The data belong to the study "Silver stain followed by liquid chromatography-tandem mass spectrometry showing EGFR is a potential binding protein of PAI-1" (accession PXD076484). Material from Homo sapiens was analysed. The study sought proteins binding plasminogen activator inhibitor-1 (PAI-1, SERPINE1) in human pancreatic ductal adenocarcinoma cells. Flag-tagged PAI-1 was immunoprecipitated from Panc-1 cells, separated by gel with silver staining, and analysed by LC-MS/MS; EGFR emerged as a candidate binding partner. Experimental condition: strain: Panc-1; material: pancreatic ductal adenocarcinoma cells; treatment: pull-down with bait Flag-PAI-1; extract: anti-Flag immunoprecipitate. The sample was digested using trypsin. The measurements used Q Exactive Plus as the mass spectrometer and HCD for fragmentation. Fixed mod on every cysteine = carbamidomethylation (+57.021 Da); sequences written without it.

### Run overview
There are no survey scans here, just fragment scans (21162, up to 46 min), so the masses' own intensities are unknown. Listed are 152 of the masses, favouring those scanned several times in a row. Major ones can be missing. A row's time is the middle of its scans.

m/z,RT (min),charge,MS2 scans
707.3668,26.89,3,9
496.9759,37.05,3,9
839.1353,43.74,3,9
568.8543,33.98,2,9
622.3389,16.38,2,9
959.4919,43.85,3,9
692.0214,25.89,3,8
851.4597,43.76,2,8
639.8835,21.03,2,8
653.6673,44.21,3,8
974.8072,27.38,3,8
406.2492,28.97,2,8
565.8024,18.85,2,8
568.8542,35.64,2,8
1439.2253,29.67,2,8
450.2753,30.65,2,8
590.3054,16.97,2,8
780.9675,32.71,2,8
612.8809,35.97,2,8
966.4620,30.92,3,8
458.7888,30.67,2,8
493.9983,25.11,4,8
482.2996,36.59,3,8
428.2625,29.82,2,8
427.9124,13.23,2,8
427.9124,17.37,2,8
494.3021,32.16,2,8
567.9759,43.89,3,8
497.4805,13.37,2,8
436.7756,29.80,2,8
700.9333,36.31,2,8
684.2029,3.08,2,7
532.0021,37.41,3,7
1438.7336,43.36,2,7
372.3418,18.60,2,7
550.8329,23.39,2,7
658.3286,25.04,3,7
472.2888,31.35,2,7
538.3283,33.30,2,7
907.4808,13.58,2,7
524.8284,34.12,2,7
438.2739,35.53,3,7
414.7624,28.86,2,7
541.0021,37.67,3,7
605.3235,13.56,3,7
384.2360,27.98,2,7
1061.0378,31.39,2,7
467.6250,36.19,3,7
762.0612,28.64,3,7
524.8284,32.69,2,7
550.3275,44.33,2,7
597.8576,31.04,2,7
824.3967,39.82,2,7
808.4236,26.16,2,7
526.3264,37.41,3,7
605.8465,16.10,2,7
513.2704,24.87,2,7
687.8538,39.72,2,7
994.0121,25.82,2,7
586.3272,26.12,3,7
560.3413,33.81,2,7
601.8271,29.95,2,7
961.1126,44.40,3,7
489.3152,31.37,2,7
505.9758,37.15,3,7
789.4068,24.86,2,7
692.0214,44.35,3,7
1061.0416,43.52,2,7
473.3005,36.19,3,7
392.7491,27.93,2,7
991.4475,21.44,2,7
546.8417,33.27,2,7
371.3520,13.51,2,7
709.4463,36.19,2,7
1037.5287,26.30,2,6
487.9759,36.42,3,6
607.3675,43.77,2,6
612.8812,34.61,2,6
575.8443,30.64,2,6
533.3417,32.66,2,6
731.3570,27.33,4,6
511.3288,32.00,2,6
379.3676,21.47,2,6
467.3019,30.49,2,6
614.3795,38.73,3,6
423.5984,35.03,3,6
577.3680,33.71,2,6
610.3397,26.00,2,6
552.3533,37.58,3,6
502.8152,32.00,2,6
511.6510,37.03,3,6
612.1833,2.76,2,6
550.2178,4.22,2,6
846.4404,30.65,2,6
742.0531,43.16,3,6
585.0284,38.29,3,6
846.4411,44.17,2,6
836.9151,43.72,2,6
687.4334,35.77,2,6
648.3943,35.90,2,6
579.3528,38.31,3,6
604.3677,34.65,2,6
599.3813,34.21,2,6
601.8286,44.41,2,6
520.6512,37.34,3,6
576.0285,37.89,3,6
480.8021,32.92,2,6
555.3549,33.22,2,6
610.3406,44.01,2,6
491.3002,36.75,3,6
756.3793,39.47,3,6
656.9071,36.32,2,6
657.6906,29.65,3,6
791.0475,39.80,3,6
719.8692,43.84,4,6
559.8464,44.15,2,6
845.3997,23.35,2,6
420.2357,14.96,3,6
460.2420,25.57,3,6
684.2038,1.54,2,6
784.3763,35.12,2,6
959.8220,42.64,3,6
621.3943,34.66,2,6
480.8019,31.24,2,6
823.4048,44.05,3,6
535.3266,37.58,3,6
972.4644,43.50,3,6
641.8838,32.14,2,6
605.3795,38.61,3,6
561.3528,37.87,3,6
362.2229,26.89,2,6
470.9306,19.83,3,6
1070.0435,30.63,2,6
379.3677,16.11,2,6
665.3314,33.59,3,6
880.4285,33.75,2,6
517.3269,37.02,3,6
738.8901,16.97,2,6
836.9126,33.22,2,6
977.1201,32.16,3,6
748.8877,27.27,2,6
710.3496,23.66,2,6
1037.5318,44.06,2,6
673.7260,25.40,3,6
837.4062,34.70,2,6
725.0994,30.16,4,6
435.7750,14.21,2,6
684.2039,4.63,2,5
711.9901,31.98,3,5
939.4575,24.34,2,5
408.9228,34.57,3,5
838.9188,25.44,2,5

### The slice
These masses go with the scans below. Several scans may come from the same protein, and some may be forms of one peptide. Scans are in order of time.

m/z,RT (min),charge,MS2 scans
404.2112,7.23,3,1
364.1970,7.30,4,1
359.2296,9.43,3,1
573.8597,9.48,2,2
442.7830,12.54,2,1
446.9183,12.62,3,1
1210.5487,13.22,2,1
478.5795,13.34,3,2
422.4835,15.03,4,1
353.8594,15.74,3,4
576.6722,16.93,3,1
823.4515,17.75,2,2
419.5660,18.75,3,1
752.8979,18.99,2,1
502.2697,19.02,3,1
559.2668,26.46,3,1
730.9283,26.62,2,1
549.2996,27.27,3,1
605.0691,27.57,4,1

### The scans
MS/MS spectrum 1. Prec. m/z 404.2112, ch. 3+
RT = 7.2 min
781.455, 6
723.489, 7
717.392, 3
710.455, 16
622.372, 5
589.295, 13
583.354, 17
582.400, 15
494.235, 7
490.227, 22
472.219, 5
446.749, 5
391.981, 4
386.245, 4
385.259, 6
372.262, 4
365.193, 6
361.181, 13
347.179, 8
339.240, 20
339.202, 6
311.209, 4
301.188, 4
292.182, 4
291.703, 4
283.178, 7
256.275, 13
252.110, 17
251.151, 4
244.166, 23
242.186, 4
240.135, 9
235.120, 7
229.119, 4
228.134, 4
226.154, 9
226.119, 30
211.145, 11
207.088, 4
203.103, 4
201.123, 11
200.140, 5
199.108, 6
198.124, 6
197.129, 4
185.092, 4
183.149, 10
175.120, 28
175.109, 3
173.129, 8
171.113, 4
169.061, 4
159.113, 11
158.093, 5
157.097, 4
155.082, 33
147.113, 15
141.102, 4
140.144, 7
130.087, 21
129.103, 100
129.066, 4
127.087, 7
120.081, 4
Peak assignments: 175.120 y1+, 490.227 y4+, 252.110 b2+, 589.295 y5+, 361.181 y3+, 347.179 b3-H2O+, 494.235 b4+, 365.193 b3+, 158.093 y1-NH3+, 472.219 y4-H2O+, 717.392 y6+
Proposed peptides:
1) HNLEKVEGER, probability 0.99
Source protein: Rho-associated protein kinase 1 (ROCK1, Q13464)

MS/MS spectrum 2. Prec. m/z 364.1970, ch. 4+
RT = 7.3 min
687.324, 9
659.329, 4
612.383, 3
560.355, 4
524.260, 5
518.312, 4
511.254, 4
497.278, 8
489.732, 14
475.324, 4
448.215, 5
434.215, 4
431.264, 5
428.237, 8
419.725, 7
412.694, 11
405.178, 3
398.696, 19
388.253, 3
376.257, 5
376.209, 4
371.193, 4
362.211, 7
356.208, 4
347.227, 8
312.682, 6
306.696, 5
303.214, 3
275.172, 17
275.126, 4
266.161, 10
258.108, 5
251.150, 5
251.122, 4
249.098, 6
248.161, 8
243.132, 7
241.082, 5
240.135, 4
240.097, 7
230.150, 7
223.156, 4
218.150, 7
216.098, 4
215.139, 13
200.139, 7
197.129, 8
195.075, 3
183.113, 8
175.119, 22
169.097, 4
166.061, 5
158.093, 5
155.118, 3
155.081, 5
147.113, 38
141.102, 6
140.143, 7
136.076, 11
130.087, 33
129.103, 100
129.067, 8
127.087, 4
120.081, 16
Peak assignments: 129.103 y1-H2O+, 147.113 y1+, 130.087 y1-NH3+, 215.139 a2+, 248.161 y2+, 428.237 y7++, 347.227 y3+, 243.132 b2+, 230.150 y2-H2O+, 419.725 y7-NH3++, 362.211 y6-H2O++, 306.696 y5++, 475.324 y4+, 371.193 b3+, 612.383 y5+
Proposed peptides:
1) LEQEVNEHKVTK, probability 0.99
Source protein: Rho-associated protein kinase 1 (ROCK1, Q13464)

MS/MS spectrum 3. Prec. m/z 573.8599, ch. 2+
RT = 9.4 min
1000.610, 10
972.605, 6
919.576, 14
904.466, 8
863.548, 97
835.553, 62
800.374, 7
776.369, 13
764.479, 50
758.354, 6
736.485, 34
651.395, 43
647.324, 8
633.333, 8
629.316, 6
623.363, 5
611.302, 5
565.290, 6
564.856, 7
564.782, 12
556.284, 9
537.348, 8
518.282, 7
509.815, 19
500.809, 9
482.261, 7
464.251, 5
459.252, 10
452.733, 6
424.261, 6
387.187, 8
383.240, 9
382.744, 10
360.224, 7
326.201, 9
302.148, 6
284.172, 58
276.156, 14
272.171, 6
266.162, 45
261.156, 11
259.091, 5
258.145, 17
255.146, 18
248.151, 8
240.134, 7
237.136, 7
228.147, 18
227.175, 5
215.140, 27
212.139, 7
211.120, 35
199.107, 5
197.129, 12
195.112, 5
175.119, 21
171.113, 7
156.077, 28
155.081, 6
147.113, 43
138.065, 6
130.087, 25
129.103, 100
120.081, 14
Peak assignments: 129.103 y1-H2O+, 863.548 b8+, 835.553 a8+, 284.172 y2+, 764.479 b7+, 266.162 y2-H2O+, 651.395 b6+, 147.113 y1+, 211.120 b2-NH3+, 736.485 a7+, 130.087 y1-NH3+, 228.147 b2+, 919.576 y8+, 197.129 internal PV, 382.744 b7++, 1000.610 b9+, 326.201 b6++, 383.240 y3+, 500.809 b9++, 537.348 b5+, 237.136 internal VH, 564.856 prec-H2O++
Proposed peptides:
1) ARPVINIVHK, probability 0.99
Source protein: Integrin alpha-3 (ITGA3, P26006)

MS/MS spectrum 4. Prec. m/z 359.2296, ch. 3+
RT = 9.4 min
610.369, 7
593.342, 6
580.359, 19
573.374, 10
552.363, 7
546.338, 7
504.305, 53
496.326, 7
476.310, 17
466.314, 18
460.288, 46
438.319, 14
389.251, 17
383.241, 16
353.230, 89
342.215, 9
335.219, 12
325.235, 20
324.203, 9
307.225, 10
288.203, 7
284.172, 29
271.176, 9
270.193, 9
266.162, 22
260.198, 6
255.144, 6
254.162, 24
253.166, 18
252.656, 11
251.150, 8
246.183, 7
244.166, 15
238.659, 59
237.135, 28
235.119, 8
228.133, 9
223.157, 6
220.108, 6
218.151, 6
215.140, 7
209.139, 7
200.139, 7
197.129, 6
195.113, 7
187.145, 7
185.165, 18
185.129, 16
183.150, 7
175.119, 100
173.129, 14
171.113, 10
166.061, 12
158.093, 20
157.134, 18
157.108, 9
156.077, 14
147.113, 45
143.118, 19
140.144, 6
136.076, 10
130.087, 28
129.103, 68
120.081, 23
Against scan 3, this peptide measures about 71.04 Da lighter. Shared peaks include that scan's y1+, y2+ and y3+. Moved by the same mass: that scan's b5+ to 466.314 (b4+ here), b6+ to 580.359 (b5+ here).
Peak assignments: 353.230 b3+, 129.103 y1-H2O+, 460.288 y8++, 147.113 y1+, 284.172 y2+, 237.135 b2-NH3+, 130.087 y1-NH3+, 254.162 b2+, 266.162 y2-H2O+, 325.235 a3+, 580.359 b5+, 466.314 b4+, 383.241 y3+, 438.319 a4+, 335.219 b3-H2O+, 610.369 y5+, 496.326 y4+, 552.363 a5+, 593.342 y5-NH3+
Proposed peptides:
1) RPVINIVHK, probability 0.99
Source protein: Integrin alpha-3 (ITGA3, P26006)

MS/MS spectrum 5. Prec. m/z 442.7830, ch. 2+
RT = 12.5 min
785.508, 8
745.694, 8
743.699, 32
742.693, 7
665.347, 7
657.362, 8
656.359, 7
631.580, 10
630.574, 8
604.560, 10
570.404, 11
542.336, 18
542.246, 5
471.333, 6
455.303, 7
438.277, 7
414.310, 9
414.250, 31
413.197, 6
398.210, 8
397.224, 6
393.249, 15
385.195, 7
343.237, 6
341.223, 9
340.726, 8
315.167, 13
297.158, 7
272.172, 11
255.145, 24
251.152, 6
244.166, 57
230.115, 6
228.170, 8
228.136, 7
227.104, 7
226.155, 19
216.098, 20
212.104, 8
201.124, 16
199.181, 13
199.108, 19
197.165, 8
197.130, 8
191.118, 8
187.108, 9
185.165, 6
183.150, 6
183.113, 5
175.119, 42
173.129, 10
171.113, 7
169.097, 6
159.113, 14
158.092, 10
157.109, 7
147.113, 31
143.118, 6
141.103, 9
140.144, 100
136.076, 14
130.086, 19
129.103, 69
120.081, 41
Peak assignments: 129.103 y1-H2O+, 244.166 y2+, 147.113 y1+, 130.086 y1-NH3+, 226.155 y2-H2O+, 542.336 b5+, 201.124 b2+, 315.167 b3+, 570.404 y5+, 173.129 a2+, 297.158 b3-H2O+, 343.237 y3+, 183.113 b2-H2O+
Proposed peptides:
1) SLNKVVPK, probability 0.99
Source protein: Isoform 3 of ERI1 exoribonuclease 2 (ERI2, A8K979-3)

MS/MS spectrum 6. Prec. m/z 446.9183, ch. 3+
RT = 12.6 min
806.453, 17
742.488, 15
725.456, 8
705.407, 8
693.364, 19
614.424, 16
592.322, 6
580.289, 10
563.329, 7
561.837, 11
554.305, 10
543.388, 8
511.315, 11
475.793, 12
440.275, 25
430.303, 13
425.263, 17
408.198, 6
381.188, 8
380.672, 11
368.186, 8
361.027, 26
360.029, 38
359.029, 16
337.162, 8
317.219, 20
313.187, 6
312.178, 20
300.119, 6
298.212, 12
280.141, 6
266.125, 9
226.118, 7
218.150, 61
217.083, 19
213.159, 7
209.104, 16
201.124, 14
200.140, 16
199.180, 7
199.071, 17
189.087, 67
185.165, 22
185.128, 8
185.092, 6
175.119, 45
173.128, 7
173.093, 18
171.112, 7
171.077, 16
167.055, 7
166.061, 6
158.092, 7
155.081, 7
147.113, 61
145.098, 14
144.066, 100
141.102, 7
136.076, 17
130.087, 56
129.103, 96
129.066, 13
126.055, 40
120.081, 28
Peak assignments: 129.103 y1-H2O+, 189.087 a2+, 147.113 y1+, 218.150 y2+, 130.087 y1-NH3+, 440.275 y8++, 317.219 y3+, 217.083 b2+, 199.071 b2-H2O+, 614.424 y6+, 200.140 y2-H2O+, 742.488 y7+, 201.124 y2-NH3+, 430.303 y4+, 298.212 internal ALL, 475.793 y9++, 511.315 y10++, 561.837 y11++, 381.188 internal TAAH, 543.388 y5+, 725.456 y7-NH3+, 337.162 internal AHQ, 313.187 internal QAL, 280.141 internal AAH, 300.119 b3-H2O+, 408.198 internal AAHQ
Proposed peptides:
1) DTTAAHQALLVAK, probability 0.99
Source protein: Solute carrier family 12 member 7 (SLC12A7, Q9Y666)

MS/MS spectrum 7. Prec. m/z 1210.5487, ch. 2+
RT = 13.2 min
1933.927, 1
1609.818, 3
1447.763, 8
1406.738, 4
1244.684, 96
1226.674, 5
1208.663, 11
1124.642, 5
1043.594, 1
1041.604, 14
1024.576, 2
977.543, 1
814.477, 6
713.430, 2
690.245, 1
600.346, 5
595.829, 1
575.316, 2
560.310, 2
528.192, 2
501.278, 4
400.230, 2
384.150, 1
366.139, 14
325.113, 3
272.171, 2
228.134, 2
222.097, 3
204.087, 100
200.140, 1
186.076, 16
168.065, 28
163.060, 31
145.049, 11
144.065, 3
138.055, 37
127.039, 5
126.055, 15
Peak assignments: 204.087 HexNAc, 1244.684 Y1+, 138.055 HexNAc fragment, 168.065 HexNAc-2H2O, 186.076 HexNAc-H2O, 1041.604 Y0+, 366.139 HexHexNAc, 1447.763 Y2+, 814.477 y8+, 600.346 y6+, 501.278 y5+, 144.065 HexNAc fragment, 1609.818 Y3+, 528.192 Hex2HexNAc, 272.171 y2+, 713.430 y7+, 400.230 y4+, 228.134 b2+, 1933.927 Y5+, 200.140 a2+
Proposed peptides:
1) N[+1378.4757]ITIVTGAPR, probability 0.90
Source protein: Integrin alpha-3 (ITGA3, P26006)

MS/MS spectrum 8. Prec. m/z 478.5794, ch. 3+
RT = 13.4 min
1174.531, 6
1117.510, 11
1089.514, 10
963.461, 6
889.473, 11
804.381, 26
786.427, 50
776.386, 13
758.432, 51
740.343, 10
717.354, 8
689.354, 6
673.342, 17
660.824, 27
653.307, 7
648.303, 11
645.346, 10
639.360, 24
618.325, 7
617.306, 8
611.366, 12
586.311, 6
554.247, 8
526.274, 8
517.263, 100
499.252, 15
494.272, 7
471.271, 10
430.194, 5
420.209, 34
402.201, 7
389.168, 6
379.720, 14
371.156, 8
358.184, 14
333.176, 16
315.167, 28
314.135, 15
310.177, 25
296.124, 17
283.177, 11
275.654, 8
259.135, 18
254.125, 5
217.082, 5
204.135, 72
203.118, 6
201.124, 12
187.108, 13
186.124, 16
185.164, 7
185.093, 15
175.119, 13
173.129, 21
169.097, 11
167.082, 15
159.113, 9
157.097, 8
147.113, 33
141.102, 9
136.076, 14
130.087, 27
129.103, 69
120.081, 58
Peak assignments: 517.263 y5+, 204.135 y2+, 129.103 y1-H2O+, 120.081 imm F, 758.432 a7+, 786.427 b7+, 420.209 y4+, 147.113 y1+, 315.167 b3+, 130.087 y1-NH3+, 660.824 y12++, 639.360 b6+, 173.129 a2+, 259.135 y5++, 296.124 internal PSE-H2O, 186.124 y2-H2O+, 333.176 y3+, 185.093 internal PS, 314.135 internal PSE, 167.082 internal PS-H2O, 499.252 y5-H2O+, 358.184 internal SNR, 187.108 y2-NH3+, 201.124 b2+, 611.366 a6+, 169.097 internal PA, 648.303 y6+, 471.271 b4+, 141.102 internal PA-CO, 371.156 internal PSEG, 157.097 internal PS-CO, 617.306 y11++, 402.201 y4-H2O+, 963.461 y9+, 217.082 internal SE
Proposed peptides:
1) LSNRPAFMPSEGK, probability 0.75
2) ISNRPAFMPSEGK, probability 0.20
Leucine and isoleucine cannot be told apart here.
Source protein: Alpha-actinin-4 (ACTN4, O43707) (or a close relative)

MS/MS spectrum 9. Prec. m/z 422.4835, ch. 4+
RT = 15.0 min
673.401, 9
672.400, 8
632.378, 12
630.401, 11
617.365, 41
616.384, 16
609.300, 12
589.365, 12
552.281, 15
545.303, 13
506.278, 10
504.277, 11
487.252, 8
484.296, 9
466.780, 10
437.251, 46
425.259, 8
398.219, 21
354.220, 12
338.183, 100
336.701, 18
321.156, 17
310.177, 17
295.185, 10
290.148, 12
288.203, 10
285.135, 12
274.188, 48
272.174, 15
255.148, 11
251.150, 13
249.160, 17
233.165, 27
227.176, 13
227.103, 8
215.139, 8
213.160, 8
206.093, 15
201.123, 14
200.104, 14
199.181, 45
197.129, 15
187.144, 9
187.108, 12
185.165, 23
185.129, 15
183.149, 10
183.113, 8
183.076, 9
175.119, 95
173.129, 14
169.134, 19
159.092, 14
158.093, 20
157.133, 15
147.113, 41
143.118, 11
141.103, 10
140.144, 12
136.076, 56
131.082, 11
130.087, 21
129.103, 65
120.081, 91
Peak assignments: 338.183 y2+, 175.119 y1+, 120.081 imm F, 136.076 imm Y, 437.251 y3+, 233.165 a2+, 398.219 b3+, 158.093 y1-NH3+, 321.156 y2-NH3+, 552.281 y4+, 609.300 y5+, 466.780 b8-H2O++, 425.259 b7++
Proposed peptides:
1) LFHVRPVTQGDVYR, probability 0.99
Source protein: Rho-associated protein kinase 1 (ROCK1, Q13464)

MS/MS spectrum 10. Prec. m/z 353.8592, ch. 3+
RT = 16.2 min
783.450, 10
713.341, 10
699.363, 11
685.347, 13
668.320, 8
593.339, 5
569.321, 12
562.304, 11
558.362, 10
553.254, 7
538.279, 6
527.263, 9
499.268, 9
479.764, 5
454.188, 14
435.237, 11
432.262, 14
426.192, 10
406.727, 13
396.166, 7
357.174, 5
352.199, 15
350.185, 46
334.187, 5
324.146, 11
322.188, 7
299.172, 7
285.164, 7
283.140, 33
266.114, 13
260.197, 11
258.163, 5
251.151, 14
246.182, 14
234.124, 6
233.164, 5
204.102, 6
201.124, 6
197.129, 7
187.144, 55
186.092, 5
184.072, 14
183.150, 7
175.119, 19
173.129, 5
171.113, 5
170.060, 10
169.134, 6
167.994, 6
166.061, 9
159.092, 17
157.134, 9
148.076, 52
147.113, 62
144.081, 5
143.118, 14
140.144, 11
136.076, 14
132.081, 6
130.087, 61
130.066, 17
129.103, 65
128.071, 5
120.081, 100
Peak assignments: 129.103 y1-H2O+, 147.113 y1+, 130.087 y1-NH3+, 136.076 imm Y, 685.347 b6+, 260.197 y2+, 668.320 b6-NH3+, 538.279 y4+
Proposed peptides:
1) KAGQHYDLK, probability 0.70
2) LGRNGADDLK picked at isotope +1, probability 0.05
The fragments do not clearly separate these candidates.
Source protein: Transcription factor SPT20 homolog (SUPT20H, Q8NEM7), if the peptide is right

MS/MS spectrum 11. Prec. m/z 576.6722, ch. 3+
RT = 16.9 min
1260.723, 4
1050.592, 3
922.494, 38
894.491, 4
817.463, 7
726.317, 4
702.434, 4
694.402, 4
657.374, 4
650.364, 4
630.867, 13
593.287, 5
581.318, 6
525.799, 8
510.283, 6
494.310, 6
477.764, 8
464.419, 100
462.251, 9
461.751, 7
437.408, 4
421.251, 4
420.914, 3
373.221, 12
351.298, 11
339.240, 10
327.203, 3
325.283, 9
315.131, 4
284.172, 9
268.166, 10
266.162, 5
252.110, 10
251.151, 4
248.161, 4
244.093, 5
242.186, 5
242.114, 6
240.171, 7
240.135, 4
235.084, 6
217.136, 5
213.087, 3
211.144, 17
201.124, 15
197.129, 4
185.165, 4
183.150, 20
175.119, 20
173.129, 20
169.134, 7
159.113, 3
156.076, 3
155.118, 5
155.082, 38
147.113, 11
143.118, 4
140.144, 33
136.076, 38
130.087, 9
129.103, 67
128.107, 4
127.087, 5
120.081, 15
Peak assignments: 922.494 y8+, 175.119 y1+, 173.129 a2+, 201.124 b2+, 630.867 y11++, 373.221 y3+, 339.240 internal PLK, 268.166 internal PGI, 525.799 y9++, 461.751 y8++, 510.283 y4+, 242.114 internal SPG, 581.318 y5+, 694.402 y6+, 1260.723 y11+, 1050.592 y9+
Proposed peptides:
1) LSPGIPLKPMLAHPTR, probability 0.99
Source protein: DNA ligase 1 (LIG1, P18858)

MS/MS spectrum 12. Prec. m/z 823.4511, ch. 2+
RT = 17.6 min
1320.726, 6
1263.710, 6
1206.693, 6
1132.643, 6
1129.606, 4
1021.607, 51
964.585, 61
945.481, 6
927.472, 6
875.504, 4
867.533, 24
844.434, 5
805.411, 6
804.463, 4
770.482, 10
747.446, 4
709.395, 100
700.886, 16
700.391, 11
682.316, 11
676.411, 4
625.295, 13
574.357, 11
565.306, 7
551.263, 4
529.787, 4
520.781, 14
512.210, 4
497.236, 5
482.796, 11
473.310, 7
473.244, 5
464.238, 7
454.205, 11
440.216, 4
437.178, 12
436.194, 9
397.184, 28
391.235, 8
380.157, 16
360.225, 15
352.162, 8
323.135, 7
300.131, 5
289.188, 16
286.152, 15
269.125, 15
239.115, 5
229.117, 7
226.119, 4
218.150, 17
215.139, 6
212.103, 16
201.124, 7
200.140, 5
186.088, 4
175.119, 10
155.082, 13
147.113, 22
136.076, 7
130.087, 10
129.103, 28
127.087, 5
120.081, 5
Peak assignments: 709.395 y16++, 964.585 y10+, 1021.607 y11+, 397.184 internal PGGGQ, 129.103 y1-H2O+, 867.533 y9+, 147.113 y1+, 218.150 y2+, 212.103 internal PGG, 289.188 y3+, 700.886 y16-NH3++, 360.225 y4+, 269.125 internal PGGG, 155.082 internal PG, 625.295 b7+, 682.316 b8+, 574.357 y6+, 700.391 y16-H2O++, 454.205 internal PGGGQG, 482.796 y10++, 770.482 y8+, 130.087 y1-NH3+, 391.235 internal PPPV, 229.117 b2+, 201.124 a2+, 473.310 y5+, 1206.693 y13+, 1263.710 y14+, 1320.726 y15+, 1132.643 y12-NH3+, 215.139 internal TL, 200.140 y2-H2O+, 300.131 internal GGGQ, 497.236 b6+, 127.087 internal PG-CO, 440.216 b5+, 186.088 internal GQ
Proposed peptides:
1) LDPGGGQGPPPVTLAAAK, probability 0.99
Source protein: Integrin alpha-3 (ITGA3, P26006)

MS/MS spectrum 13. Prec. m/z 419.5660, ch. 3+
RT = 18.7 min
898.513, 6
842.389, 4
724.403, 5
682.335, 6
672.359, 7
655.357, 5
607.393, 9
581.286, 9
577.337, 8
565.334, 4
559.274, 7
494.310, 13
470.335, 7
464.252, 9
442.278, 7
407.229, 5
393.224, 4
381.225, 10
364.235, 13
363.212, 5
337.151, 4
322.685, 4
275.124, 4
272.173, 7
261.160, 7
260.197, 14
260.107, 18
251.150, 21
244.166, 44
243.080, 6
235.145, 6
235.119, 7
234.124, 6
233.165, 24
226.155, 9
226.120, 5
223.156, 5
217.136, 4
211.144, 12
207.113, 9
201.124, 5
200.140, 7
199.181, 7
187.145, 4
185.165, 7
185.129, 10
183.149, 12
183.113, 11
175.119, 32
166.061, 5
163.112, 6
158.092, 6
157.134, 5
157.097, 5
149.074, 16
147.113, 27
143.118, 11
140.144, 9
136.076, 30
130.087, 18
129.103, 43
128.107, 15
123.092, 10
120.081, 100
Peak assignments: 120.081 imm F, 244.166 y2+, 129.103 y1-H2O+, 147.113 y1+, 260.107 b2+, 130.087 y1-NH3+, 494.310 y4+, 364.235 internal ILH, 381.225 y3+, 607.393 y5+, 226.155 y2-H2O+, 243.080 b2-NH3+, 898.513 y8+, 363.212 y3-H2O+
Proposed peptides:
1) MQVGSFILHPK, probability 0.99
Source protein: Integrin alpha-3 (ITGA3, P26006)

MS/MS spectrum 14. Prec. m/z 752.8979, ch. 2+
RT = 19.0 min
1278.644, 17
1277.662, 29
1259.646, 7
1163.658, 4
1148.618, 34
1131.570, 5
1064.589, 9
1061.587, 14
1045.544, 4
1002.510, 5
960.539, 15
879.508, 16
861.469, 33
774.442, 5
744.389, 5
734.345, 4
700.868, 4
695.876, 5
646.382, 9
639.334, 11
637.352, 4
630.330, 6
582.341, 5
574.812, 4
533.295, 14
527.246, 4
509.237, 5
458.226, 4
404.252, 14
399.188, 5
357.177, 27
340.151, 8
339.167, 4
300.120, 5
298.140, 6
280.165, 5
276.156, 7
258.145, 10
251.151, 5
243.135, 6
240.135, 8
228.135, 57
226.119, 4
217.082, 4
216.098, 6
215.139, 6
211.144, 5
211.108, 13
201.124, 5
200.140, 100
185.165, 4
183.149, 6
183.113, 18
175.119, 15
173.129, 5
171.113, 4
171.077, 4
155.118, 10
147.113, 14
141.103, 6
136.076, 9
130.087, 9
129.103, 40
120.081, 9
Peak assignments: 200.140 a2+, 228.135 b2+, 129.103 y1-H2O+, 1148.618 y10+, 861.469 y7+, 1277.662 y11+, 357.177 b3+, 183.113 internal TV-H2O, 960.539 y8+, 147.113 y1+, 404.252 y3+, 533.295 y4+, 1061.587 y9+, 211.108 b2-NH3+, 639.334 y11++, 258.145 y2-H2O+, 130.087 y1-NH3+, 646.382 y5+, 340.151 b3-NH3+, 276.156 y2+, 1259.646 y11-H2O+, 215.139 internal LE-CO, 630.330 y11-H2O++, 216.098 internal SQ, 243.135 internal LE, 201.124 internal TV, 744.389 prec-NH3++, 774.442 y6+, 173.129 internal TV-CO, 695.876 y12++, 527.246 b5-H2O+, 458.226 internal SQIE, 574.812 y10++, 339.167 b3-H2O+, 217.082 internal ES
Proposed peptides:
1) NLESTVSQIEKEK, probability 0.99
Source protein: Rho-associated protein kinase 1 (ROCK1, Q13464)

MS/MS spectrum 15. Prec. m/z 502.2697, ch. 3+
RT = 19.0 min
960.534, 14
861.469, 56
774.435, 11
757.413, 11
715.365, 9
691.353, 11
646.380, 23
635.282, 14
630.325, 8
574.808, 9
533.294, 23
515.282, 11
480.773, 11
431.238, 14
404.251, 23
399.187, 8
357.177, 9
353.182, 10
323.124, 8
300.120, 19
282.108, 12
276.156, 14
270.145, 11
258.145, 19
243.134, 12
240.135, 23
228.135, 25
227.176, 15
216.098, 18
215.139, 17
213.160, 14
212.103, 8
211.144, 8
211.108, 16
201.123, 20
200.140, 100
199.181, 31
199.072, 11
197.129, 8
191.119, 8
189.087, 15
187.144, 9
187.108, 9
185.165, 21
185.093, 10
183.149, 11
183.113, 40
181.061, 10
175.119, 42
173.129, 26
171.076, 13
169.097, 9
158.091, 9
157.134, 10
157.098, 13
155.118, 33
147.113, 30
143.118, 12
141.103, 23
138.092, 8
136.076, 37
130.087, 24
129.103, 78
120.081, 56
The same neutral mass as scan 14, in a different charge state and at about the same time. The peaks in common include scan 14's y2+, y3+, y4+, y5+, y6+, y7+, y8+ and y10++.
Peak assignments: 200.140 a2+, 129.103 y1-H2O+, 861.469 y7+, 147.113 y1+, 228.135 b2+, 130.087 y1-NH3+, 646.380 y5+, 404.251 y3+, 533.294 y4+, 258.145 y2-H2O+, 211.108 b2-NH3+, 431.238 y7++, 276.156 y2+, 960.534 y8+, 480.773 y8++, 515.282 y4-H2O+, 757.413 y6-NH3+, 774.435 y6+, 357.177 b3+, 574.808 y10++, 630.325 y11-H2O++
Proposed peptides:
1) NLESTVSQIEKEK, probability 0.99
Source protein: Rho-associated protein kinase 1 (ROCK1, Q13464)

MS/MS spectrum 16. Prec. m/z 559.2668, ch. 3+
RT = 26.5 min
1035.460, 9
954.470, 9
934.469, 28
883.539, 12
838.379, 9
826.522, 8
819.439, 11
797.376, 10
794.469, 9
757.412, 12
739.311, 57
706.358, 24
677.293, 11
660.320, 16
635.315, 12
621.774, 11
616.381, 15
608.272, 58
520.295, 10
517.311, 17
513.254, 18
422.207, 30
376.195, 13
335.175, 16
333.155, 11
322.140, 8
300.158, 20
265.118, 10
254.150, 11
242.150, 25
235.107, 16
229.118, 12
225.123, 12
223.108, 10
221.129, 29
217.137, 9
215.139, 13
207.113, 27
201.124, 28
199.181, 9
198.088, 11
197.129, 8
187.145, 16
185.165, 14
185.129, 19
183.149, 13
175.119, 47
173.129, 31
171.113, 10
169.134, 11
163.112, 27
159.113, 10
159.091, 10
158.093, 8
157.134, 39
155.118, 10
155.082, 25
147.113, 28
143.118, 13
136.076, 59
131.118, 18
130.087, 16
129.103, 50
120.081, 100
Peak assignments: 120.081 imm F, 608.272 y6+, 739.311 y7+, 129.103 y1-H2O+, 422.207 y4+, 147.113 y1+, 242.150 b2+, 335.175 y3+, 130.087 y1-NH3+, 225.123 b2-NH3+, 838.379 y8+, 1035.460 y11-H2O+
Proposed peptides:
1) LQSFFGGTVMGESGMK, probability 0.90
Source protein: Integrin alpha-3 (ITGA3, P26006)

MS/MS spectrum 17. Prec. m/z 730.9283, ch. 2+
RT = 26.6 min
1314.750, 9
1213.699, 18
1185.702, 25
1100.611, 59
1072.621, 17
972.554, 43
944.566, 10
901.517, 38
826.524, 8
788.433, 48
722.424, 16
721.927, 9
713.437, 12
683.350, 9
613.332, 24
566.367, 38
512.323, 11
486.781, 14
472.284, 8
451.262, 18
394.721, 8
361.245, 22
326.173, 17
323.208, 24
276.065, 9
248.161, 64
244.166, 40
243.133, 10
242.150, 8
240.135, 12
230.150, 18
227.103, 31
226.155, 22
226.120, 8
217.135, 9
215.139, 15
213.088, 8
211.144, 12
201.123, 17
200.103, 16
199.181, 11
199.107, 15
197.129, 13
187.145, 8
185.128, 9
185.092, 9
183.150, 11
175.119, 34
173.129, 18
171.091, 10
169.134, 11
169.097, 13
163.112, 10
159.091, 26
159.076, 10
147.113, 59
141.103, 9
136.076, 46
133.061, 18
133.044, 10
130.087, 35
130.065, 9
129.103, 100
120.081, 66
Peak assignments: 129.103 y1-H2O+, 120.081 imm F, 248.161 y2+, 147.113 y1+, 1100.611 b9+, 788.433 b6+, 972.554 b8+, 901.517 b7+, 130.087 y1-NH3+, 1185.702 a10+, 361.245 y3+, 451.262 b7++, 1213.699 b10+, 230.150 y2-H2O+, 1072.621 a9+, 200.103 internal AQ, 215.139 internal LT, 486.781 b8++, 197.129 internal LT-H2O, 512.323 b4+, 944.566 a8+, 243.133 internal LE, 185.128 internal LA, 721.927 prec-H2O++, 1314.750 b11+, 242.150 internal QL, 394.721 b6++, 187.145 internal LT-CO
Proposed peptides:
1) RLLEFELAQLTK, probability 0.99
Source protein: Rho-associated protein kinase 1 (ROCK1, Q13464)

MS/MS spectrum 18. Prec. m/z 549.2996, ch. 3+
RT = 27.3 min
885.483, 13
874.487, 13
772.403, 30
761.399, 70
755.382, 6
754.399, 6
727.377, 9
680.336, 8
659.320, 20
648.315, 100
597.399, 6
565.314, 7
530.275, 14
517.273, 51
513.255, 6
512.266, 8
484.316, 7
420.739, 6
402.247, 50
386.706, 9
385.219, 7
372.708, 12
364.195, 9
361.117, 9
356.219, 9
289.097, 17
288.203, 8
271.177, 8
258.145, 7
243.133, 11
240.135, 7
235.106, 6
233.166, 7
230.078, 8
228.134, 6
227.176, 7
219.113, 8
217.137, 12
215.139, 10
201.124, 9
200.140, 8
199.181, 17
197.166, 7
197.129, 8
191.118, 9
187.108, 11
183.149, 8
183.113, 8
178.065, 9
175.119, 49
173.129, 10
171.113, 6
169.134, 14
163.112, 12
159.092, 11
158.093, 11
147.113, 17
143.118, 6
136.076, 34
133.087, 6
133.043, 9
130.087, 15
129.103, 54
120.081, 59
Peak assignments: 648.315 y5+, 761.399 y6+, 517.273 y4+, 402.247 y3+, 175.119 y1+, 772.403 b6+, 659.320 b5+, 199.181 internal LL-CO, 289.097 b2+, 530.275 b4+, 885.483 b7+, 874.487 y7+, 243.133 internal LE, 158.093 y1-NH3+, 215.139 internal LE-CO, 386.706 b6++, 133.043 a1+, 727.377 b12-H2O++, 356.219 internal LEL, 361.117 internal MDN, 271.177 y2-NH3+, 200.140 internal NL-CO, 230.078 internal DN, 512.266 b4-H2O+, 288.203 y2+, 484.316 internal KLEL, 385.219 y3-NH3+, 565.314 b9++, 227.176 internal LL, 754.399 b6-H2O+, 513.255 b4-NH3+, 228.134 internal NL, 755.382 b6-NH3+
Proposed peptides:
1) CQKLELLLMDNLR, probability 0.99
Source protein: Integrin alpha-3 (ITGA3, P26006)

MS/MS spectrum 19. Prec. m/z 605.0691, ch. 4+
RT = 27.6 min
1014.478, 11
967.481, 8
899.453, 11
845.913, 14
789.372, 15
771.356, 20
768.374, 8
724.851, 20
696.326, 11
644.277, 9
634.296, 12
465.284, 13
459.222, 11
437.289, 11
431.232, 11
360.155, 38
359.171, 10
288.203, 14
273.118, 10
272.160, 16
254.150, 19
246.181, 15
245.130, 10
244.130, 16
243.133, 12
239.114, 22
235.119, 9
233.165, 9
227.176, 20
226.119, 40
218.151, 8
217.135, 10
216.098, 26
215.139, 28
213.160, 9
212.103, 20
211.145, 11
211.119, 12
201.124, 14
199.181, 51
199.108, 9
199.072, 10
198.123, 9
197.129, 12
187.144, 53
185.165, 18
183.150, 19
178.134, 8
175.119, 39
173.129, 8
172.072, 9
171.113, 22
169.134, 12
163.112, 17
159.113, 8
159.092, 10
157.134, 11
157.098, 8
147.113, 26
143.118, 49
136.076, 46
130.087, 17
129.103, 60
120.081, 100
Peak assignments: 143.118 a2+, 136.076 imm Y, 226.119 internal VGS-H2O, 175.119 y1+, 171.113 b2+, 771.356 y6+, 724.851 y12++, 254.150 b3-H2O+, 272.160 b3+, 244.130 internal VGS, 789.372 y13++, 845.913 y14++, 634.296 y5+, 899.453 y7+, 1014.478 y8+, 967.481 y17++
Proposed peptides:
1) GLTIVGSVLEGTYLDKHMEAQR, probability 0.99
Source protein: Solute carrier family 12 member 7 (SLC12A7, Q9Y666)

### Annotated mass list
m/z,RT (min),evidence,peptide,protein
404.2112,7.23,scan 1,HNLEKVEGER,ROCK1
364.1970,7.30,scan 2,LEQEVNEHKVTK,ROCK1
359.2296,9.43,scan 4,RPVINIVHK,ITGA3
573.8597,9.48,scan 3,ARPVINIVHK,ITGA3
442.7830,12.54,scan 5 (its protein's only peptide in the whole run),SLNKVVPK,ERI2 (rests on one peptide)
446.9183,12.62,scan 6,DTTAAHQALLVAK,SLC12A7
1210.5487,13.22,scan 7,N[+1378.4757]ITIVTGAPR,ITGA3
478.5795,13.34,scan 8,LSNRPAFMPSEGK (I or L uncertain),ACTN4 (or a close relative)
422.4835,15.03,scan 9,LFHVRPVTQGDVYR,ROCK1
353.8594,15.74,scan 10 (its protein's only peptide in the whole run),KAGQHYDLK (uncertain),"SUPT20H, if the peptide is right (rests on one peptide)"
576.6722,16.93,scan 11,LSPGIPLKPMLAHPTR,LIG1
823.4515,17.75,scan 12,LDPGGGQGPPPVTLAAAK,ITGA3
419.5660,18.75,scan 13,MQVGSFILHPK,ITGA3
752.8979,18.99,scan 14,NLESTVSQIEKEK,ROCK1
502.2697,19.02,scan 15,NLESTVSQIEKEK,ROCK1
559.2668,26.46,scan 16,LQSFFGGTVMGESGMK,ITGA3
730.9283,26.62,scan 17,RLLEFELAQLTK,ROCK1
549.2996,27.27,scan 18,CQKLELLLMDNLR,ITGA3
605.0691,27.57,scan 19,GLTIVGSVLEGTYLDKHMEAQR,SLC12A7

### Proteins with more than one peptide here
- Scans 1, 2, 9, 14, 15 and 17: 5 peptides of Rho-associated protein kinase 1 (ROCK1, Q13464). These scans cover residues 476-488, 643-652, 684-695, 819-830 and 1173-1186 of its 1354 residues.
- Scans 3, 4, 7, 12, 13, 16 and 18: 7 peptides of Integrin alpha-3 (ITGA3, P26006). These scans cover residues 254-274, 462-471, 550-562, 771-786 and 877-894 of its 1051 residues.
- Scans 6 and 19: 2 peptides of Solute carrier family 12 member 7 (SLC12A7, Q9Y666). These scans cover residues 723-744 and 817-829 of its 1083 residues.